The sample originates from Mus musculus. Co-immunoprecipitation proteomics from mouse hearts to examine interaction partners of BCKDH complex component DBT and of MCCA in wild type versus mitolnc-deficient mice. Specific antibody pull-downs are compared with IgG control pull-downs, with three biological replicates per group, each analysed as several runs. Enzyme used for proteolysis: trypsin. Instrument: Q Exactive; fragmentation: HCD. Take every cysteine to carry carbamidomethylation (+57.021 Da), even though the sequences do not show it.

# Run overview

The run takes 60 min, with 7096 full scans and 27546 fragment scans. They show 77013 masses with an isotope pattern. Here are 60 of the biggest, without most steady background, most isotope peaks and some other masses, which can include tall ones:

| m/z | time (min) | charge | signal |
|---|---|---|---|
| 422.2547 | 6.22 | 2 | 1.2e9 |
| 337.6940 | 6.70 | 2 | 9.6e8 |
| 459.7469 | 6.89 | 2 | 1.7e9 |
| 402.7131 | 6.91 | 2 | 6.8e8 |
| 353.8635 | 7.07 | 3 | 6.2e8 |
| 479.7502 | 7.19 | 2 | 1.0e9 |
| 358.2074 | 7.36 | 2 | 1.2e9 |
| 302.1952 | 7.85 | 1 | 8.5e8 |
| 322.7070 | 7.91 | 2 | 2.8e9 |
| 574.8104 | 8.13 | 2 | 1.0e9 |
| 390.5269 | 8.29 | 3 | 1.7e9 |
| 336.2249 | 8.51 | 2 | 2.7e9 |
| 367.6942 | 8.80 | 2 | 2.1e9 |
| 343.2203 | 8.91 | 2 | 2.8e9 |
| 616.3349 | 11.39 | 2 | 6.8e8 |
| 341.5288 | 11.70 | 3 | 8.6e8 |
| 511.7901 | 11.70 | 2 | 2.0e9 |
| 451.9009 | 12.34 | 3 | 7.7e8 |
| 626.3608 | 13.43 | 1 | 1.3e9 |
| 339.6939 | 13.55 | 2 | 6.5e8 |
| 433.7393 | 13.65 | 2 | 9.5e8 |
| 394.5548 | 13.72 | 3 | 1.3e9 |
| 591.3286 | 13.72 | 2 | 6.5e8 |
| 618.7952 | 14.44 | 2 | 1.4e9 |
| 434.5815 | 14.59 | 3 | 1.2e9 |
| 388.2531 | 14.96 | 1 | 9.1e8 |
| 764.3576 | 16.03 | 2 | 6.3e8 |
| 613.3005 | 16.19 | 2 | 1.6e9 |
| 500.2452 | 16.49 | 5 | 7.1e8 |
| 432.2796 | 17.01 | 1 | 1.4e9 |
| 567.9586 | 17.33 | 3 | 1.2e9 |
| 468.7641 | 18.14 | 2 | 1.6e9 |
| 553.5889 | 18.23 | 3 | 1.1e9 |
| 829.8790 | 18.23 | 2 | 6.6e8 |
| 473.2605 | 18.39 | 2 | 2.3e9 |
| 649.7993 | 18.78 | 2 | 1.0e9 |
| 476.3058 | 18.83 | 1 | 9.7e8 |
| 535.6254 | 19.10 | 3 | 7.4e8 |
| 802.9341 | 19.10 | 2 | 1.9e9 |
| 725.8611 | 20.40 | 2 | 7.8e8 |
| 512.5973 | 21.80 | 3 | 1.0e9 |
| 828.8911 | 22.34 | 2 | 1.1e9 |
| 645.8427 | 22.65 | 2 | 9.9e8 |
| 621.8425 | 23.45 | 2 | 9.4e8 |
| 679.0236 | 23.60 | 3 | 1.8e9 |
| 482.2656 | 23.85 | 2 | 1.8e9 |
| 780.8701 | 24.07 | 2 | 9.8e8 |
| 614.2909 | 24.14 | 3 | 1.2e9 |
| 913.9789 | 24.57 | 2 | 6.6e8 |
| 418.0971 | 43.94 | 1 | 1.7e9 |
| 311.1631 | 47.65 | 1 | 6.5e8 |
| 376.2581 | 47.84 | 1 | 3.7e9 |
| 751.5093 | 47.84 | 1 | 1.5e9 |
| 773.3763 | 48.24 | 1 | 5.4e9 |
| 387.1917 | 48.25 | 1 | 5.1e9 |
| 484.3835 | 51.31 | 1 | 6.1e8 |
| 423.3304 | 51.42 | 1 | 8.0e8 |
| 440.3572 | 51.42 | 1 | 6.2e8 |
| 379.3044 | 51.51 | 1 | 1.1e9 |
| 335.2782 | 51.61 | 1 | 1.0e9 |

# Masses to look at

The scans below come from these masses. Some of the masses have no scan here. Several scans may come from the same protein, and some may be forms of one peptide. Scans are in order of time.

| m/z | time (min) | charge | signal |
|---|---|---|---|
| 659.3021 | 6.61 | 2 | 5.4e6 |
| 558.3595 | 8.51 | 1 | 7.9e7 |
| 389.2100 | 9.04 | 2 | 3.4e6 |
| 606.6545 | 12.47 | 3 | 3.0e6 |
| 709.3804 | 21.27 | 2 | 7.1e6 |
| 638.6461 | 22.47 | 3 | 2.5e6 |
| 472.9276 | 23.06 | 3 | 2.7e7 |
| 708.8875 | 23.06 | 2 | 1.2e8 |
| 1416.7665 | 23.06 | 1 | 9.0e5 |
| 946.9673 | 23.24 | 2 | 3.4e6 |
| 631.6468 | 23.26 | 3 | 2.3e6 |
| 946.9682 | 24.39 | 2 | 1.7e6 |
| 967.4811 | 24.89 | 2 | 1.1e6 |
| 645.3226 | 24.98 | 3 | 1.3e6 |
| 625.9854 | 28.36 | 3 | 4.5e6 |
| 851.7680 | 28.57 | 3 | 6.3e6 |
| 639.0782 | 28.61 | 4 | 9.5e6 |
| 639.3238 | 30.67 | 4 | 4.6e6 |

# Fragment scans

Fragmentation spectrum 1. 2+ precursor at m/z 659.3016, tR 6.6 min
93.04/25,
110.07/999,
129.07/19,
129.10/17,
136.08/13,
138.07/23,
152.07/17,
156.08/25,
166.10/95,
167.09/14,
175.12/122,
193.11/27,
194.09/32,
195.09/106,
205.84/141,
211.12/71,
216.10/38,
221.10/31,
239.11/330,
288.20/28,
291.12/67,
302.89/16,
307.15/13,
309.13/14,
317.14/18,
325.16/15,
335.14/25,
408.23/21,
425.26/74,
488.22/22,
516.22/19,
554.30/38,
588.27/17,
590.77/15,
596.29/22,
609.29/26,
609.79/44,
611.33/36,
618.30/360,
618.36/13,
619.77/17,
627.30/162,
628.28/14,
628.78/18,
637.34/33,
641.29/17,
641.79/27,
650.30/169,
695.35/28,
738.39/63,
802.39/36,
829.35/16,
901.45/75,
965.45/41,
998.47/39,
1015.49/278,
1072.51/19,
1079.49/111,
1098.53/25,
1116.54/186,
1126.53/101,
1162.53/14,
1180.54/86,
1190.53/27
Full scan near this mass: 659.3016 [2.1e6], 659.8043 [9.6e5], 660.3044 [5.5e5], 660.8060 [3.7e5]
Call: HTNYTM[Oxidation]EHIR [0.50]; else HTNYTM[Oxidation]EHLR [0.50]
Protein: Alpha-actinin-2 (Actn2, Q9JI91) (or a close relative)
What each peak is (best match): y1 175.12, y2 288.20, y3 425.26, y4 554.30, y6 802.39, y7 965.45, y8 1079.49, y9 1180.54, y9++ 590.77, b2 239.11, b4 516.22, y3-NH3 408.23, y5-CH4SO 637.34, y6-CH4SO 738.39, y7-CH4SO 901.45, y8-CH4SO 1015.49, y9-CH4SO 1116.54, y9-H2O 1162.53, b2-H2O 221.10, b3-H2O 335.14, b7-CH4SO 829.35, a2 211.12, a3 325.16, a4 488.22, prec-CH4SO++ 627.30, prec-H2O++ 650.30, internal TN 216.10, Imm-H 110.07, Imm-Y 136.08

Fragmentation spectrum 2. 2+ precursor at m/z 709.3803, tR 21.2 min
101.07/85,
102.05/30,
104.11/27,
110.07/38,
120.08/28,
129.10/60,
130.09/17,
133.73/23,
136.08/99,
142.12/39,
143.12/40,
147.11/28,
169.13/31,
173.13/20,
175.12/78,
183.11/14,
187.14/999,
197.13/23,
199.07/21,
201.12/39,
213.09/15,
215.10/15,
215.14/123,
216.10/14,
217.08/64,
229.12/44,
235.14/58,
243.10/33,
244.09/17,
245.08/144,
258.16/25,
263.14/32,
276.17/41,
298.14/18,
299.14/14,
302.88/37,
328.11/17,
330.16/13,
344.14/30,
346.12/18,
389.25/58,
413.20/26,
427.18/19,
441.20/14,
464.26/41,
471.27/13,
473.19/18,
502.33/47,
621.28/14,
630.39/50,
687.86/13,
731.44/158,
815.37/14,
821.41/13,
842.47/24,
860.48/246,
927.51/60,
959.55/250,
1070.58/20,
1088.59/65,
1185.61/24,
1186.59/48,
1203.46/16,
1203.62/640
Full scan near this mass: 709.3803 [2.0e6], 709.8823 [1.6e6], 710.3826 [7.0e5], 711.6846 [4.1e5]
Call: TIN[Deamidated]EVETQILTR [0.99]
Protein: Alpha-actinin-2 (Actn2, Q9JI91)
What each peak is: y1 175.12, y2 276.17, y3 389.25, y4 502.33, y5 630.39, y6 731.44, y7 860.48, y8 959.55, y9 1088.59, y10 1203.62, b2 215.14, b3 330.16, y2-H2O 258.16, y7-H2O 842.47, y8-H2O++ 471.27, y9-H2O 1070.58, y10-H2O 1185.61, y10-NH3 1186.59, b2-H2O 197.13, b4-H2O 441.20, a2 187.14, internal IN[Deamidated]-CO 201.12, internal N[Deamidated]E-CO 217.08, internal IN[Deamidated] 229.12, internal N[Deamidated]E 245.08, internal N[Deamidated]EV 344.14, internal N[Deamidated]EVE 473.19, Imm-Q 101.07, Imm-E 102.05

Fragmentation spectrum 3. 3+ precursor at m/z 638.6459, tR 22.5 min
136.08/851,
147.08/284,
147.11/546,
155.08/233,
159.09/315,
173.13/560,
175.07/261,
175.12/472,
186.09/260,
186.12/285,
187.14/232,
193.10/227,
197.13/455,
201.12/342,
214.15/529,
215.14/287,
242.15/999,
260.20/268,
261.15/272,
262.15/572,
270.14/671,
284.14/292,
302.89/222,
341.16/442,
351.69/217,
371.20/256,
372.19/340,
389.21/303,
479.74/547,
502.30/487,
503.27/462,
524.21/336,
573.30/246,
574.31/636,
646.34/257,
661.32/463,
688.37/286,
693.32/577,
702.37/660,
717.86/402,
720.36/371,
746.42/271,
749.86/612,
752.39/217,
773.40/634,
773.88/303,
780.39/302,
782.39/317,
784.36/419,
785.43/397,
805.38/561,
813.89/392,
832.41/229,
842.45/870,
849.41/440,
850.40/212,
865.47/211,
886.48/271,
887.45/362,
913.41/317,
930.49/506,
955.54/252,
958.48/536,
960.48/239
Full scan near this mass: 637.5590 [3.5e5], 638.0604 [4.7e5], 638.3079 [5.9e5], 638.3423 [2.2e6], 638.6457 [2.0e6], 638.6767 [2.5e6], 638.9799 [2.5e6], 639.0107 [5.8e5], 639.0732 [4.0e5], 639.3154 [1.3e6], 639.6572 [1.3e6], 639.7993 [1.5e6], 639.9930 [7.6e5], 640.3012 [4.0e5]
Call: SSIQITGALEDQM[Oxidation]NQLK with a sodium ion in place of a proton (+21.982 Da) (unlocalised) [0.40]
Protein: Alpha-actinin-2 (Actn2, Q9JI91), if the peptide is right
What each peak is: y1 147.11, y2 260.20, y4 502.30, y12++ 693.32, y13++ 749.86, y14++ 813.89, b2 175.07, y12-CH4SO++ 661.32, y13-CH4SO++ 717.86, y14-NH3++ 805.38, b3-H2O 270.14, a2 147.08

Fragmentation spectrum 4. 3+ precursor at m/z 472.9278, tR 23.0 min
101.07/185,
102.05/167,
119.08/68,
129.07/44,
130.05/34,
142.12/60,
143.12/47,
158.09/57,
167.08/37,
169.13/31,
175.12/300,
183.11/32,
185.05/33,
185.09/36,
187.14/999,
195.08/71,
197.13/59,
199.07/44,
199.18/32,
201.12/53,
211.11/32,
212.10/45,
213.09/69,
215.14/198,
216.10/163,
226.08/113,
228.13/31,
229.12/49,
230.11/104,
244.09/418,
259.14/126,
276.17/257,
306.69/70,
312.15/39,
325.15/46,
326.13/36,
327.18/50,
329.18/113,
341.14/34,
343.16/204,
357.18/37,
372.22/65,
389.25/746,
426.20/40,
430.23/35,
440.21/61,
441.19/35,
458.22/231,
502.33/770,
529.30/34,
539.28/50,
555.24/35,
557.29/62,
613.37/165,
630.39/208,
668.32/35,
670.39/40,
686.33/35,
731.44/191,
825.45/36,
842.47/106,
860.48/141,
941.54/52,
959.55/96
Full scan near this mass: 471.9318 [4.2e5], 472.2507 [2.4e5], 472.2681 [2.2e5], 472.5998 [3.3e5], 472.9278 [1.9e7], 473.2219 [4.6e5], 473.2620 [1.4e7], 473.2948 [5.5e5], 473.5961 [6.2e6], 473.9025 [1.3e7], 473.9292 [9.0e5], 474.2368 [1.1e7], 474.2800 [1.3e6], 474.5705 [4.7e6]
Relative to scan 2, the neutral mass is about 0.98 Da lighter. The peaks in common include that scan's y1, y2, y3, y4, y5, y6, y7 and y8. Shifted by that mass: that scan's b3 to 329.18.
Call: TINEVETQILTR [0.99]
Protein: Alpha-actinin-2 (Actn2, Q9JI91)
What each peak is: y1 175.12, y2 276.17, y3 389.25, y4 502.33, y5 630.39, y6 731.44, y7 860.48, y8 959.55, b2 215.14, b3 329.18, b4 458.22, b5 557.29, b6 686.33, y1-NH3 158.09, y2-NH3 259.14, y3-NH3 372.22, y5-NH3 613.37, y5-H2O++ 306.69, y7-H2O 842.47, y8-H2O 941.54, b2-H2O 197.13, b3-NH3 312.15, b4-H2O 440.21, b4-NH3 441.19, b5-H2O 539.28, b6-H2O 668.32, a2 187.14, a4 430.23, a5 529.30, internal EV-CO 201.12, internal EV-H2O 211.11, internal TQ-H2O 212.10, internal NE-CO 216.10, internal NE-H2O 226.08, internal IN 228.13, internal EV 229.12, internal TQ 230.11, internal NE 244.09, internal NEV-H2O 325.15, internal NEV 343.16, internal INE 357.18, Imm-Q 101.07, Imm-E 102.05

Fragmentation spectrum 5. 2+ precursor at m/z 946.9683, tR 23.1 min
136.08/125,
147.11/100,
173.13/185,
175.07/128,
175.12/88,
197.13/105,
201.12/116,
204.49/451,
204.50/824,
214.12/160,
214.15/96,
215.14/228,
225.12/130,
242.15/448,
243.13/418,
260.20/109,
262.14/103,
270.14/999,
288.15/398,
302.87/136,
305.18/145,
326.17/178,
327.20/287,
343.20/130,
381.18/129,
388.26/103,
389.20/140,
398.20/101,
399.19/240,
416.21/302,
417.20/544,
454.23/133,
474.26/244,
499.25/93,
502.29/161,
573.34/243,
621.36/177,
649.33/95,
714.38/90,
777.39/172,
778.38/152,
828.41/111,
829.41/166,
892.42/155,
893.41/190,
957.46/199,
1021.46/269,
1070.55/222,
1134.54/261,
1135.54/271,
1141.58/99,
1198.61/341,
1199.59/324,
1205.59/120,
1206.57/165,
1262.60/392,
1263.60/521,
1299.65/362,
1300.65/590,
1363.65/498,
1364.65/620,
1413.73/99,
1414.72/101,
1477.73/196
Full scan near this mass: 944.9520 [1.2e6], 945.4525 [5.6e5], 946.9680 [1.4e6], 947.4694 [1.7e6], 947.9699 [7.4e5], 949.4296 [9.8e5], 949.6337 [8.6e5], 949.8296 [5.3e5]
Call: SSIQITGALEDQM[Oxidation]NQLK with an M+1 precursor [0.35]; else SSIQ[Deamidated]ITGALEDQM[Oxidation]NQLK [0.30]
Protein: Alpha-actinin-2 (Actn2, Q9JI91), if the peptide is right
What each peak is (best match): y1 147.11, y2 260.20, y3 388.26, y4 502.29, y5 649.33, y6 777.39, y7 892.42, y8 1021.46, y9 1134.54, y10 1205.59, y11 1262.60, y12 1363.65, b2 175.07, b3 288.15, b4 416.21, y7-CH4SO 828.41, y8-CH4SO 957.46, y9-CH4SO 1070.55, y10-CH4SO 1141.58, y11-CH4SO 1198.61, y12-CH4SO 1299.65, b3-H2O 270.14, b4-H2O 398.20, b4-NH3 399.19, internal GAL 242.15, internal QIT 343.20, y7-CH4SO 13C 829.41, y9 13C 1135.54, y11 13C 1263.60, y12-CH4SO 13C 1300.65, y12 13C 1364.65

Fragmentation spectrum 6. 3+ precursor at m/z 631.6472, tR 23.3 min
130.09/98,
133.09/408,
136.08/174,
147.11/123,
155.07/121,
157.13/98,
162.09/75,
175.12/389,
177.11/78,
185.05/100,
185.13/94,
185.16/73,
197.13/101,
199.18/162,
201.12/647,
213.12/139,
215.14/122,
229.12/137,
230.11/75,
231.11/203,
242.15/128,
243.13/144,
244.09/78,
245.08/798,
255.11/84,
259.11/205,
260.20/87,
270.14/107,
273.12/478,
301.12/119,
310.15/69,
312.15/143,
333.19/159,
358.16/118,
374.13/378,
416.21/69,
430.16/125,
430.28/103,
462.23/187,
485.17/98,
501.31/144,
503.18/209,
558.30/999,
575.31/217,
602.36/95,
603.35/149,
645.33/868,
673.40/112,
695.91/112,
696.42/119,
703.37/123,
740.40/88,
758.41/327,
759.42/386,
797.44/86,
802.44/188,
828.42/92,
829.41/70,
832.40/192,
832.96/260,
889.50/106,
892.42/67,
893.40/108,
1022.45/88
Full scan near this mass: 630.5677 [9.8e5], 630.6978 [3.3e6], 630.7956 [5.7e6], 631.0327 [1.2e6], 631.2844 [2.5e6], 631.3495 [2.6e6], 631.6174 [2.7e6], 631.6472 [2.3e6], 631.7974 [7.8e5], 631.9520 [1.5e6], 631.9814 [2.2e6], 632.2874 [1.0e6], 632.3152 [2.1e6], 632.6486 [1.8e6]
Call: SSIQITGALEDQM[Oxidation]N[Deamidated]QLK [0.30]; else SSIQITGALEDQM[Oxidation]NQ[Deamidated]LK [0.25]; else SSIQITGALEDQ[Deamidated]M[Oxidation]NQLK [0.20]
Protein: Alpha-actinin-2 (Actn2, Q9JI91), if the peptide is right
What each peak is (best match): y1 147.11, y2 260.20, y7 893.40, y8 1022.45, b4 416.21, b8 758.41, y1-NH3 130.09, y7-CH4SO 829.41, b3-H2O 270.14, b8-H2O 740.40

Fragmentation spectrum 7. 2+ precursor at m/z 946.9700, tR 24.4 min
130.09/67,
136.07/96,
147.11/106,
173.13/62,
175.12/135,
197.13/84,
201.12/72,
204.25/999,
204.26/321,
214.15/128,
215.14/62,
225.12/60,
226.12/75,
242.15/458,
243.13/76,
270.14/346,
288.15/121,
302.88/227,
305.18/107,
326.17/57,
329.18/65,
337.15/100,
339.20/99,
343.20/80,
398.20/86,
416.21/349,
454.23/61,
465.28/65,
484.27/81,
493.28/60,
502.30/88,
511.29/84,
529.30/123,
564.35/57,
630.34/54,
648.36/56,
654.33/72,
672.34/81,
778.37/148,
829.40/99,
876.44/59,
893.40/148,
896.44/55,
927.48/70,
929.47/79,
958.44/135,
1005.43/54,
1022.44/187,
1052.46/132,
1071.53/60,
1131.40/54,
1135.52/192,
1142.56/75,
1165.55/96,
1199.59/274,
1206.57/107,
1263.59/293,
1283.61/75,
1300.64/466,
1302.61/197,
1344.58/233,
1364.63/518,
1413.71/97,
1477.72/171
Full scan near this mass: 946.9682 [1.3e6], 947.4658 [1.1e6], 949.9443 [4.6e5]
Call: SSIQITGALEDQ[Deamidated]M[Oxidation]NQLK [0.90]
Protein: Alpha-actinin-2 (Actn2, Q9JI91)
What each peak is: y1 147.11, y4 502.30, y6 778.37, y7 893.40, y8 1022.44, y9 1135.52, y10 1206.57, y11 1263.59, y12 1364.63, y13 1477.72, b3 288.15, b4 416.21, b5 529.30, b6 630.34, y1-NH3 130.09, y7-CH4SO 829.40, y8-CH4SO 958.44, y8-NH3 1005.43, y9-CH4SO 1071.53, y10-CH4SO 1142.56, y11-CH4SO 1199.59, y12-CH4SO 1300.64, y13-CH4SO 1413.71, b3-H2O 270.14, b4-H2O 398.20, b5-H2O 511.29, internal GAL 242.15, internal SIQ 329.18, internal QIT 343.20

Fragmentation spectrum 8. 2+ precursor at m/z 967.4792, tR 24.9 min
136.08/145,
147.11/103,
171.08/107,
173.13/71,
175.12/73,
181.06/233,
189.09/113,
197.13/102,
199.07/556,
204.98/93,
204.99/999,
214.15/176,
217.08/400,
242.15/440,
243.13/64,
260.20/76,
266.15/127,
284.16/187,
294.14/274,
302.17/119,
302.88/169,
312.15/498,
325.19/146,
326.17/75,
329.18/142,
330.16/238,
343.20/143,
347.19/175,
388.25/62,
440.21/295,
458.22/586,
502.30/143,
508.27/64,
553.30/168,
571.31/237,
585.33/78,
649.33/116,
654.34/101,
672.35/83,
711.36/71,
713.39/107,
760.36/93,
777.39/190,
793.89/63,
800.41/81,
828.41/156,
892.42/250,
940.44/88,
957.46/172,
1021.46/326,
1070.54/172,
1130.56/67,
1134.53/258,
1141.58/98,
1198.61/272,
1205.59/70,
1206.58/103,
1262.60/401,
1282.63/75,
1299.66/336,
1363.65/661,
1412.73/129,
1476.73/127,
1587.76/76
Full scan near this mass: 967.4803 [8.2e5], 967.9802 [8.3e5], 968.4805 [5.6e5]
Call: [Acetyl]-SSIQITGALEDQM[Oxidation]NQLK [0.85]
Protein: Alpha-actinin-2 (Actn2, Q9JI91)
What each peak is: y1 147.11, y2 260.20, y3 388.25, y4 502.30, y5 649.33, y6 777.39, y7 892.42, y8 1021.46, y9 1134.53, y10 1205.59, y11 1262.60, y12 1363.65, y13 1476.73, b2 217.08, b3 330.16, b4 458.22, b5 571.31, b6 672.35, b8 800.41, y5-CH4SO 585.33, y6-CH4SO 713.39, y6-NH3 760.36, y7-CH4SO 828.41, y8-CH4SO 957.46, y9-CH4SO 1070.54, y10-CH4SO 1141.58, y11-CH4SO 1198.61, y12-CH4SO 1299.66, y13-CH4SO 1412.73, y14-NH3 1587.76, y14-H2O++ 793.89, b2-H2O 199.07, b3-H2O 312.15, b4-H2O 440.21, b5-H2O 553.30, b6-H2O 654.34, b7-H2O 711.36, a2 189.09, a3 302.17, internal IQ-CO 214.15, internal IQ 242.15, internal LE 243.13, internal QIT-H2O 325.19, internal SIQ 329.18, internal QIT 343.20, y10 13C 1206.58

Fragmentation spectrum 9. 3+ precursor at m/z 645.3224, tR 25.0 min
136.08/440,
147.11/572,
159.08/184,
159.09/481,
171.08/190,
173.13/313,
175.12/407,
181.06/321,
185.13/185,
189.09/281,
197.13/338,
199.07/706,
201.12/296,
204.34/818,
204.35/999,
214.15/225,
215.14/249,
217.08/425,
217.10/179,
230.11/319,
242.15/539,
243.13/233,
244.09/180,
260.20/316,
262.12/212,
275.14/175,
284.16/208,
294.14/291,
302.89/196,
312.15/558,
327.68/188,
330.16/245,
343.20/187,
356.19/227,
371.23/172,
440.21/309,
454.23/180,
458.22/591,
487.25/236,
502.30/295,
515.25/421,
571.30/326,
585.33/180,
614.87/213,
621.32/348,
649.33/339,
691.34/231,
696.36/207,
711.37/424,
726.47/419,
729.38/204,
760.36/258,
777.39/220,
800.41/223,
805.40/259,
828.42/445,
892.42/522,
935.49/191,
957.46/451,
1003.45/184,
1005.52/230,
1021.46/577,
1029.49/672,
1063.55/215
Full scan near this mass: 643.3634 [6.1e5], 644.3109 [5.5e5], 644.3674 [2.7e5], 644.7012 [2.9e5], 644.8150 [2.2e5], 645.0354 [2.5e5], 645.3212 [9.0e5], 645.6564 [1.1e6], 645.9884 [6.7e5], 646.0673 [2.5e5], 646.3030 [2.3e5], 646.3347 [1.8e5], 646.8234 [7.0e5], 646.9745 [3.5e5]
Same neutral mass as scan 8, in a different charge state and at about the same time. Shared peaks include scan 8's b8, y1, y2, y4, y5, y6, y7 and y8.
Call: [Acetyl]-SSIQITGALEDQM[Oxidation]NQLK [0.90]
Protein: Alpha-actinin-2 (Actn2, Q9JI91)
What each peak is: y1 147.11, y2 260.20, y4 502.30, y5 649.33, y6 777.39, y7 892.42, y8 1021.46, b2 217.08, b3 330.16, b4 458.22, b5 571.30, b7 729.38, b8 800.41, y3-NH3 371.23, y5-CH4SO 585.33, y6-NH3 760.36, y7-CH4SO 828.42, y8-CH4SO 957.46, y8-H2O 1003.45, b2-H2O 199.07, b3-H2O 312.15, b4-H2O 440.21, b7-H2O 711.37, a2 189.09, internal TGA 230.11, internal GAL 242.15, internal QIT 343.20

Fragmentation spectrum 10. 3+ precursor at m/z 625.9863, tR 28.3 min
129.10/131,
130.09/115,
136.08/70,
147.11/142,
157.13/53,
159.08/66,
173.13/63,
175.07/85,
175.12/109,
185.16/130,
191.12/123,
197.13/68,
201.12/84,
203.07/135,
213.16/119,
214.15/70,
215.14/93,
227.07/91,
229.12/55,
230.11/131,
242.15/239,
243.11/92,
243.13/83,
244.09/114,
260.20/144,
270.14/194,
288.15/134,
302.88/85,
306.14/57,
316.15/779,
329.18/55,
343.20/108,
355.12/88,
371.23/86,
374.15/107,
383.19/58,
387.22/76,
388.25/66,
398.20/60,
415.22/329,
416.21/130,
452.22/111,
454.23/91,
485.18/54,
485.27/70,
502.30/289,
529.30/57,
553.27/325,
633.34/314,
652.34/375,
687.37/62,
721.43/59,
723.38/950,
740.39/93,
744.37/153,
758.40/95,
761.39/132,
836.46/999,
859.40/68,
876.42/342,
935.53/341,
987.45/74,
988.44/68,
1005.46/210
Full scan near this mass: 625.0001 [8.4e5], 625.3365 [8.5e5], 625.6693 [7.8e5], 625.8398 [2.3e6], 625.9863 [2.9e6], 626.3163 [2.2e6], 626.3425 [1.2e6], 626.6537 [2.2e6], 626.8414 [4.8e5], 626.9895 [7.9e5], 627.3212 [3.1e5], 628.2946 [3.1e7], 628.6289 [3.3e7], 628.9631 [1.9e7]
Compared with scan 7, the neutral mass is about 16.99 Da lighter. Shared peaks include scan 7's b3, b4, b5, y1 and y4. Moved by the same mass: scan 7's y6 to 761.39, y7 to 876.42, y8 to 1005.46.
Call: SSIQITGALEDQMNQLK [0.99]
Protein: Alpha-actinin-2 (Actn2, Q9JI91)
What each peak is: y1 147.11, y2 260.20, y3 388.25, y4 502.30, y5 633.34, y6 761.39, y7 876.42, y8 1005.46, b2 175.07, b3 288.15, b4 416.21, b5 529.30, b7 687.37, b8 758.40, y1-H2O 129.10, y1-NH3 130.09, y3-NH3 371.23, y4-NH3 485.27, y6-NH3 744.37, y7-NH3 859.40, y8-H2O 987.45, y8-NH3 988.44, b3-H2O 270.14, b4-H2O 398.20, b8-H2O 740.39, internal TGA 230.11, internal GAL 242.15, internal SIQ 329.18, internal QIT 343.20, internal QMN 374.15
Likely also present: SDIVIAVTYNR [z=2] - y1 175.12, b2 203.07, b3 316.15, b4 415.22, y3 452.22, y4 553.27, y5 652.34, y6 723.38, y7 836.46, y8 935.53

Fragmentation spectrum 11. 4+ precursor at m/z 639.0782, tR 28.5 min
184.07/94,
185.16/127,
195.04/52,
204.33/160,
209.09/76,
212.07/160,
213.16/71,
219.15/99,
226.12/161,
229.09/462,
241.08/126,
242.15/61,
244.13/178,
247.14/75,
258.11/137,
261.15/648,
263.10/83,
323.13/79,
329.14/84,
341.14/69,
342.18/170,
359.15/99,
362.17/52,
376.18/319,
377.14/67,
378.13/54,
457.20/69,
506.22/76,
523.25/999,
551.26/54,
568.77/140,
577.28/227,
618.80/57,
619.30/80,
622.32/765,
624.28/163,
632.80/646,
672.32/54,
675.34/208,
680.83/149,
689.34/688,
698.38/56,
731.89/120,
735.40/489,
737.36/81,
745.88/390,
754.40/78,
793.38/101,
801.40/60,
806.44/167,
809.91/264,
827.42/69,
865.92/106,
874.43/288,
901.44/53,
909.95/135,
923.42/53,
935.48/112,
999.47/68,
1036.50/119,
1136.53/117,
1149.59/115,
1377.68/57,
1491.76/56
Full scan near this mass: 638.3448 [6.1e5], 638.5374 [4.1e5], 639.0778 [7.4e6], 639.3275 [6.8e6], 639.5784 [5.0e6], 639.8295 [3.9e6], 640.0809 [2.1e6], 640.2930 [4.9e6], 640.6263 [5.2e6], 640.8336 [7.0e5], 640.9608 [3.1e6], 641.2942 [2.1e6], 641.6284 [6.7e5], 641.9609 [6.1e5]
Call: NNIDKLEGDHQLIQEALVFDNK [0.99]
Protein: Alpha-actinin-2 (Actn2, Q9JI91)
What each peak is: y2 261.15, y3 376.18, y4 523.25, y5 622.32, y6 735.40, y7 806.44, y8 935.48, b2 229.09, b3 342.18, b4 457.20, b6 698.38, b7 827.42, b9 999.47, b10 1136.53, b10++ 568.77, b11++ 632.80, b12 1377.68, b12++ 689.34, b13++ 745.88, b14++ 809.91, b15++ 874.43, b16++ 909.95, y2-NH3 244.13, y3-NH3 359.15, y4-NH3 506.22, b2-NH3 212.07, b11-NH3++ 624.28, b12-NH3++ 680.83, b13-NH3++ 737.36, b14-NH3++ 801.40, b15-NH3++ 865.92, b16-NH3++ 901.44, internal LV-CO 185.16, internal LV 213.16, internal VF-CO 219.15, internal QL 242.15, internal VF 247.14, internal QE 258.11, internal FD 263.10, internal QEA 329.14, internal VFD 362.17, internal FDN 377.14

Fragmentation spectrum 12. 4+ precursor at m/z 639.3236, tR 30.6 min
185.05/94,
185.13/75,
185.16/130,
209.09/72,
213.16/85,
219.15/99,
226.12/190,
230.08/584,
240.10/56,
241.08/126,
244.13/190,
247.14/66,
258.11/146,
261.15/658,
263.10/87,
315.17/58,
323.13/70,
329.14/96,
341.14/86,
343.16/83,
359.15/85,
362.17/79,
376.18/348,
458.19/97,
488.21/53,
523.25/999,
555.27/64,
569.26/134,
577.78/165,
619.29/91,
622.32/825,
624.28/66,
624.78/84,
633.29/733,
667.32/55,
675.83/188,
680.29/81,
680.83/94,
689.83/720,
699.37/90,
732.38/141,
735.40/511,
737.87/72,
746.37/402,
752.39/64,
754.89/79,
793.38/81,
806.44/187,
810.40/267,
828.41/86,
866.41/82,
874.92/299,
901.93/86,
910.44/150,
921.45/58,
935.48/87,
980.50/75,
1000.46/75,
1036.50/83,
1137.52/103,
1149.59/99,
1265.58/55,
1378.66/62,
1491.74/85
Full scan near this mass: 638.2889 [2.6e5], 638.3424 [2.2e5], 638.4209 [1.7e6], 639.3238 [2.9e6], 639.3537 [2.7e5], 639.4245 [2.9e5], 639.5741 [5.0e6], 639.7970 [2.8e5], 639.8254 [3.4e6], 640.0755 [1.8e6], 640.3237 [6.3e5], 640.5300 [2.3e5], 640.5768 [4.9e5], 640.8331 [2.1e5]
Compared with scan 11, this peptide measures about 0.98 Da heavier. Shared peaks include that scan's y2, y3, y4, y5, y6, y7 and y8. Shifted by that mass: that scan's b2 to 230.08, b3 to 343.16, b4 to 458.19, b6 to 699.37, b7 to 828.41.
Call: N[Deamidated]NIDKLEGDHQLIQEALVFDNK [0.75]; else NN[Deamidated]IDKLEGDHQLIQEALVFDNK [0.25]
Protein: Alpha-actinin-2 (Actn2, Q9JI91)
What each peak is (best match): y2 261.15, y3 376.18, y4 523.25, y5 622.32, y6 735.40, y7 806.44, y8 935.48, b2 230.08, b3 343.16, b4 458.19, b6 699.37, b7 828.41, b9 1000.46, b10 1137.52, b10++ 569.26, b11 1265.58, b11++ 633.29, b12 1378.66, b12++ 689.83, b13 1491.74, b13++ 746.37, b14++ 810.40, b15++ 874.92, b16++ 910.44, y2-NH3 244.13, y3-NH3 359.15, b11-NH3++ 624.78, b12-H2O++ 680.83, b13-NH3++ 737.87, b15-NH3++ 866.41, b16-NH3++ 901.93, a3 315.17, internal AL 185.13, internal LV-CO 185.16, internal LV 213.16, internal VF-CO 219.15, internal QE-H2O 240.10, internal VF 247.14, internal QE 258.11, internal FD 263.10, internal QEA 329.14, internal VFD 362.17

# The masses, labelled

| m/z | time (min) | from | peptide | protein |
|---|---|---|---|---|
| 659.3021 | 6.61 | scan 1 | HTNYTM[Oxidation]EHIR (I or L uncertain) | Actn2 (or a close relative) |
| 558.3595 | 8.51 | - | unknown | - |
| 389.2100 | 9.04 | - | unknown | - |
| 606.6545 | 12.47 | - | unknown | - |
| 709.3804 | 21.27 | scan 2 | TIN[Deamidated]EVETQILTR | Actn2 |
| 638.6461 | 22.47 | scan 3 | SSIQITGALEDQM[Oxidation]NQLK + a sodium ion in place of a proton (+21.982 Da) (site open) (only a guess) | Actn2, if the peptide is right |
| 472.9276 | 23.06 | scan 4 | TINEVETQILTR | Actn2 |
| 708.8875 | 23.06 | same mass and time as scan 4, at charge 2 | TINEVETQILTR | Actn2 |
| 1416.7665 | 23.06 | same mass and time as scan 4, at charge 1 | TINEVETQILTR | Actn2 |
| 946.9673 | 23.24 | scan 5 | SSIQITGALEDQM[Oxidation]NQLK with an M+1 precursor (only a guess) | Actn2, if the peptide is right |
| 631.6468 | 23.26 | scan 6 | SSIQITGALEDQM[Oxidation]N[Deamidated]QLK (only a guess) | Actn2, if the peptide is right |
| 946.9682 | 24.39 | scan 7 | SSIQITGALEDQ[Deamidated]M[Oxidation]NQLK | Actn2 |
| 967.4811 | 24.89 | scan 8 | [Acetyl]-SSIQITGALEDQM[Oxidation]NQLK | Actn2 |
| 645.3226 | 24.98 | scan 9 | [Acetyl]-SSIQITGALEDQM[Oxidation]NQLK | Actn2 |
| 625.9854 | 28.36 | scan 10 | SSIQITGALEDQMNQLK | Actn2 |
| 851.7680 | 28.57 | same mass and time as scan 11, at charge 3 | NNIDKLEGDHQLIQEALVFDNK | Actn2 |
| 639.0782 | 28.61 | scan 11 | NNIDKLEGDHQLIQEALVFDNK | Actn2 |
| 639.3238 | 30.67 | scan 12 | N[Deamidated]NIDKLEGDHQLIQEALVFDNK (site uncertain) | Actn2 |

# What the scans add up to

- Scans 1, 2, 4, 7, 8, 9, 10, 11 and 12: 4 peptides of Alpha-actinin-2 (Actn2, Q9JI91). These scans cover residues 663-679, 690-721 and 734-745 of its 894 residues. 1 of the peptides could also come from a close relative. Scans 3, 5 and 6 may belong here too.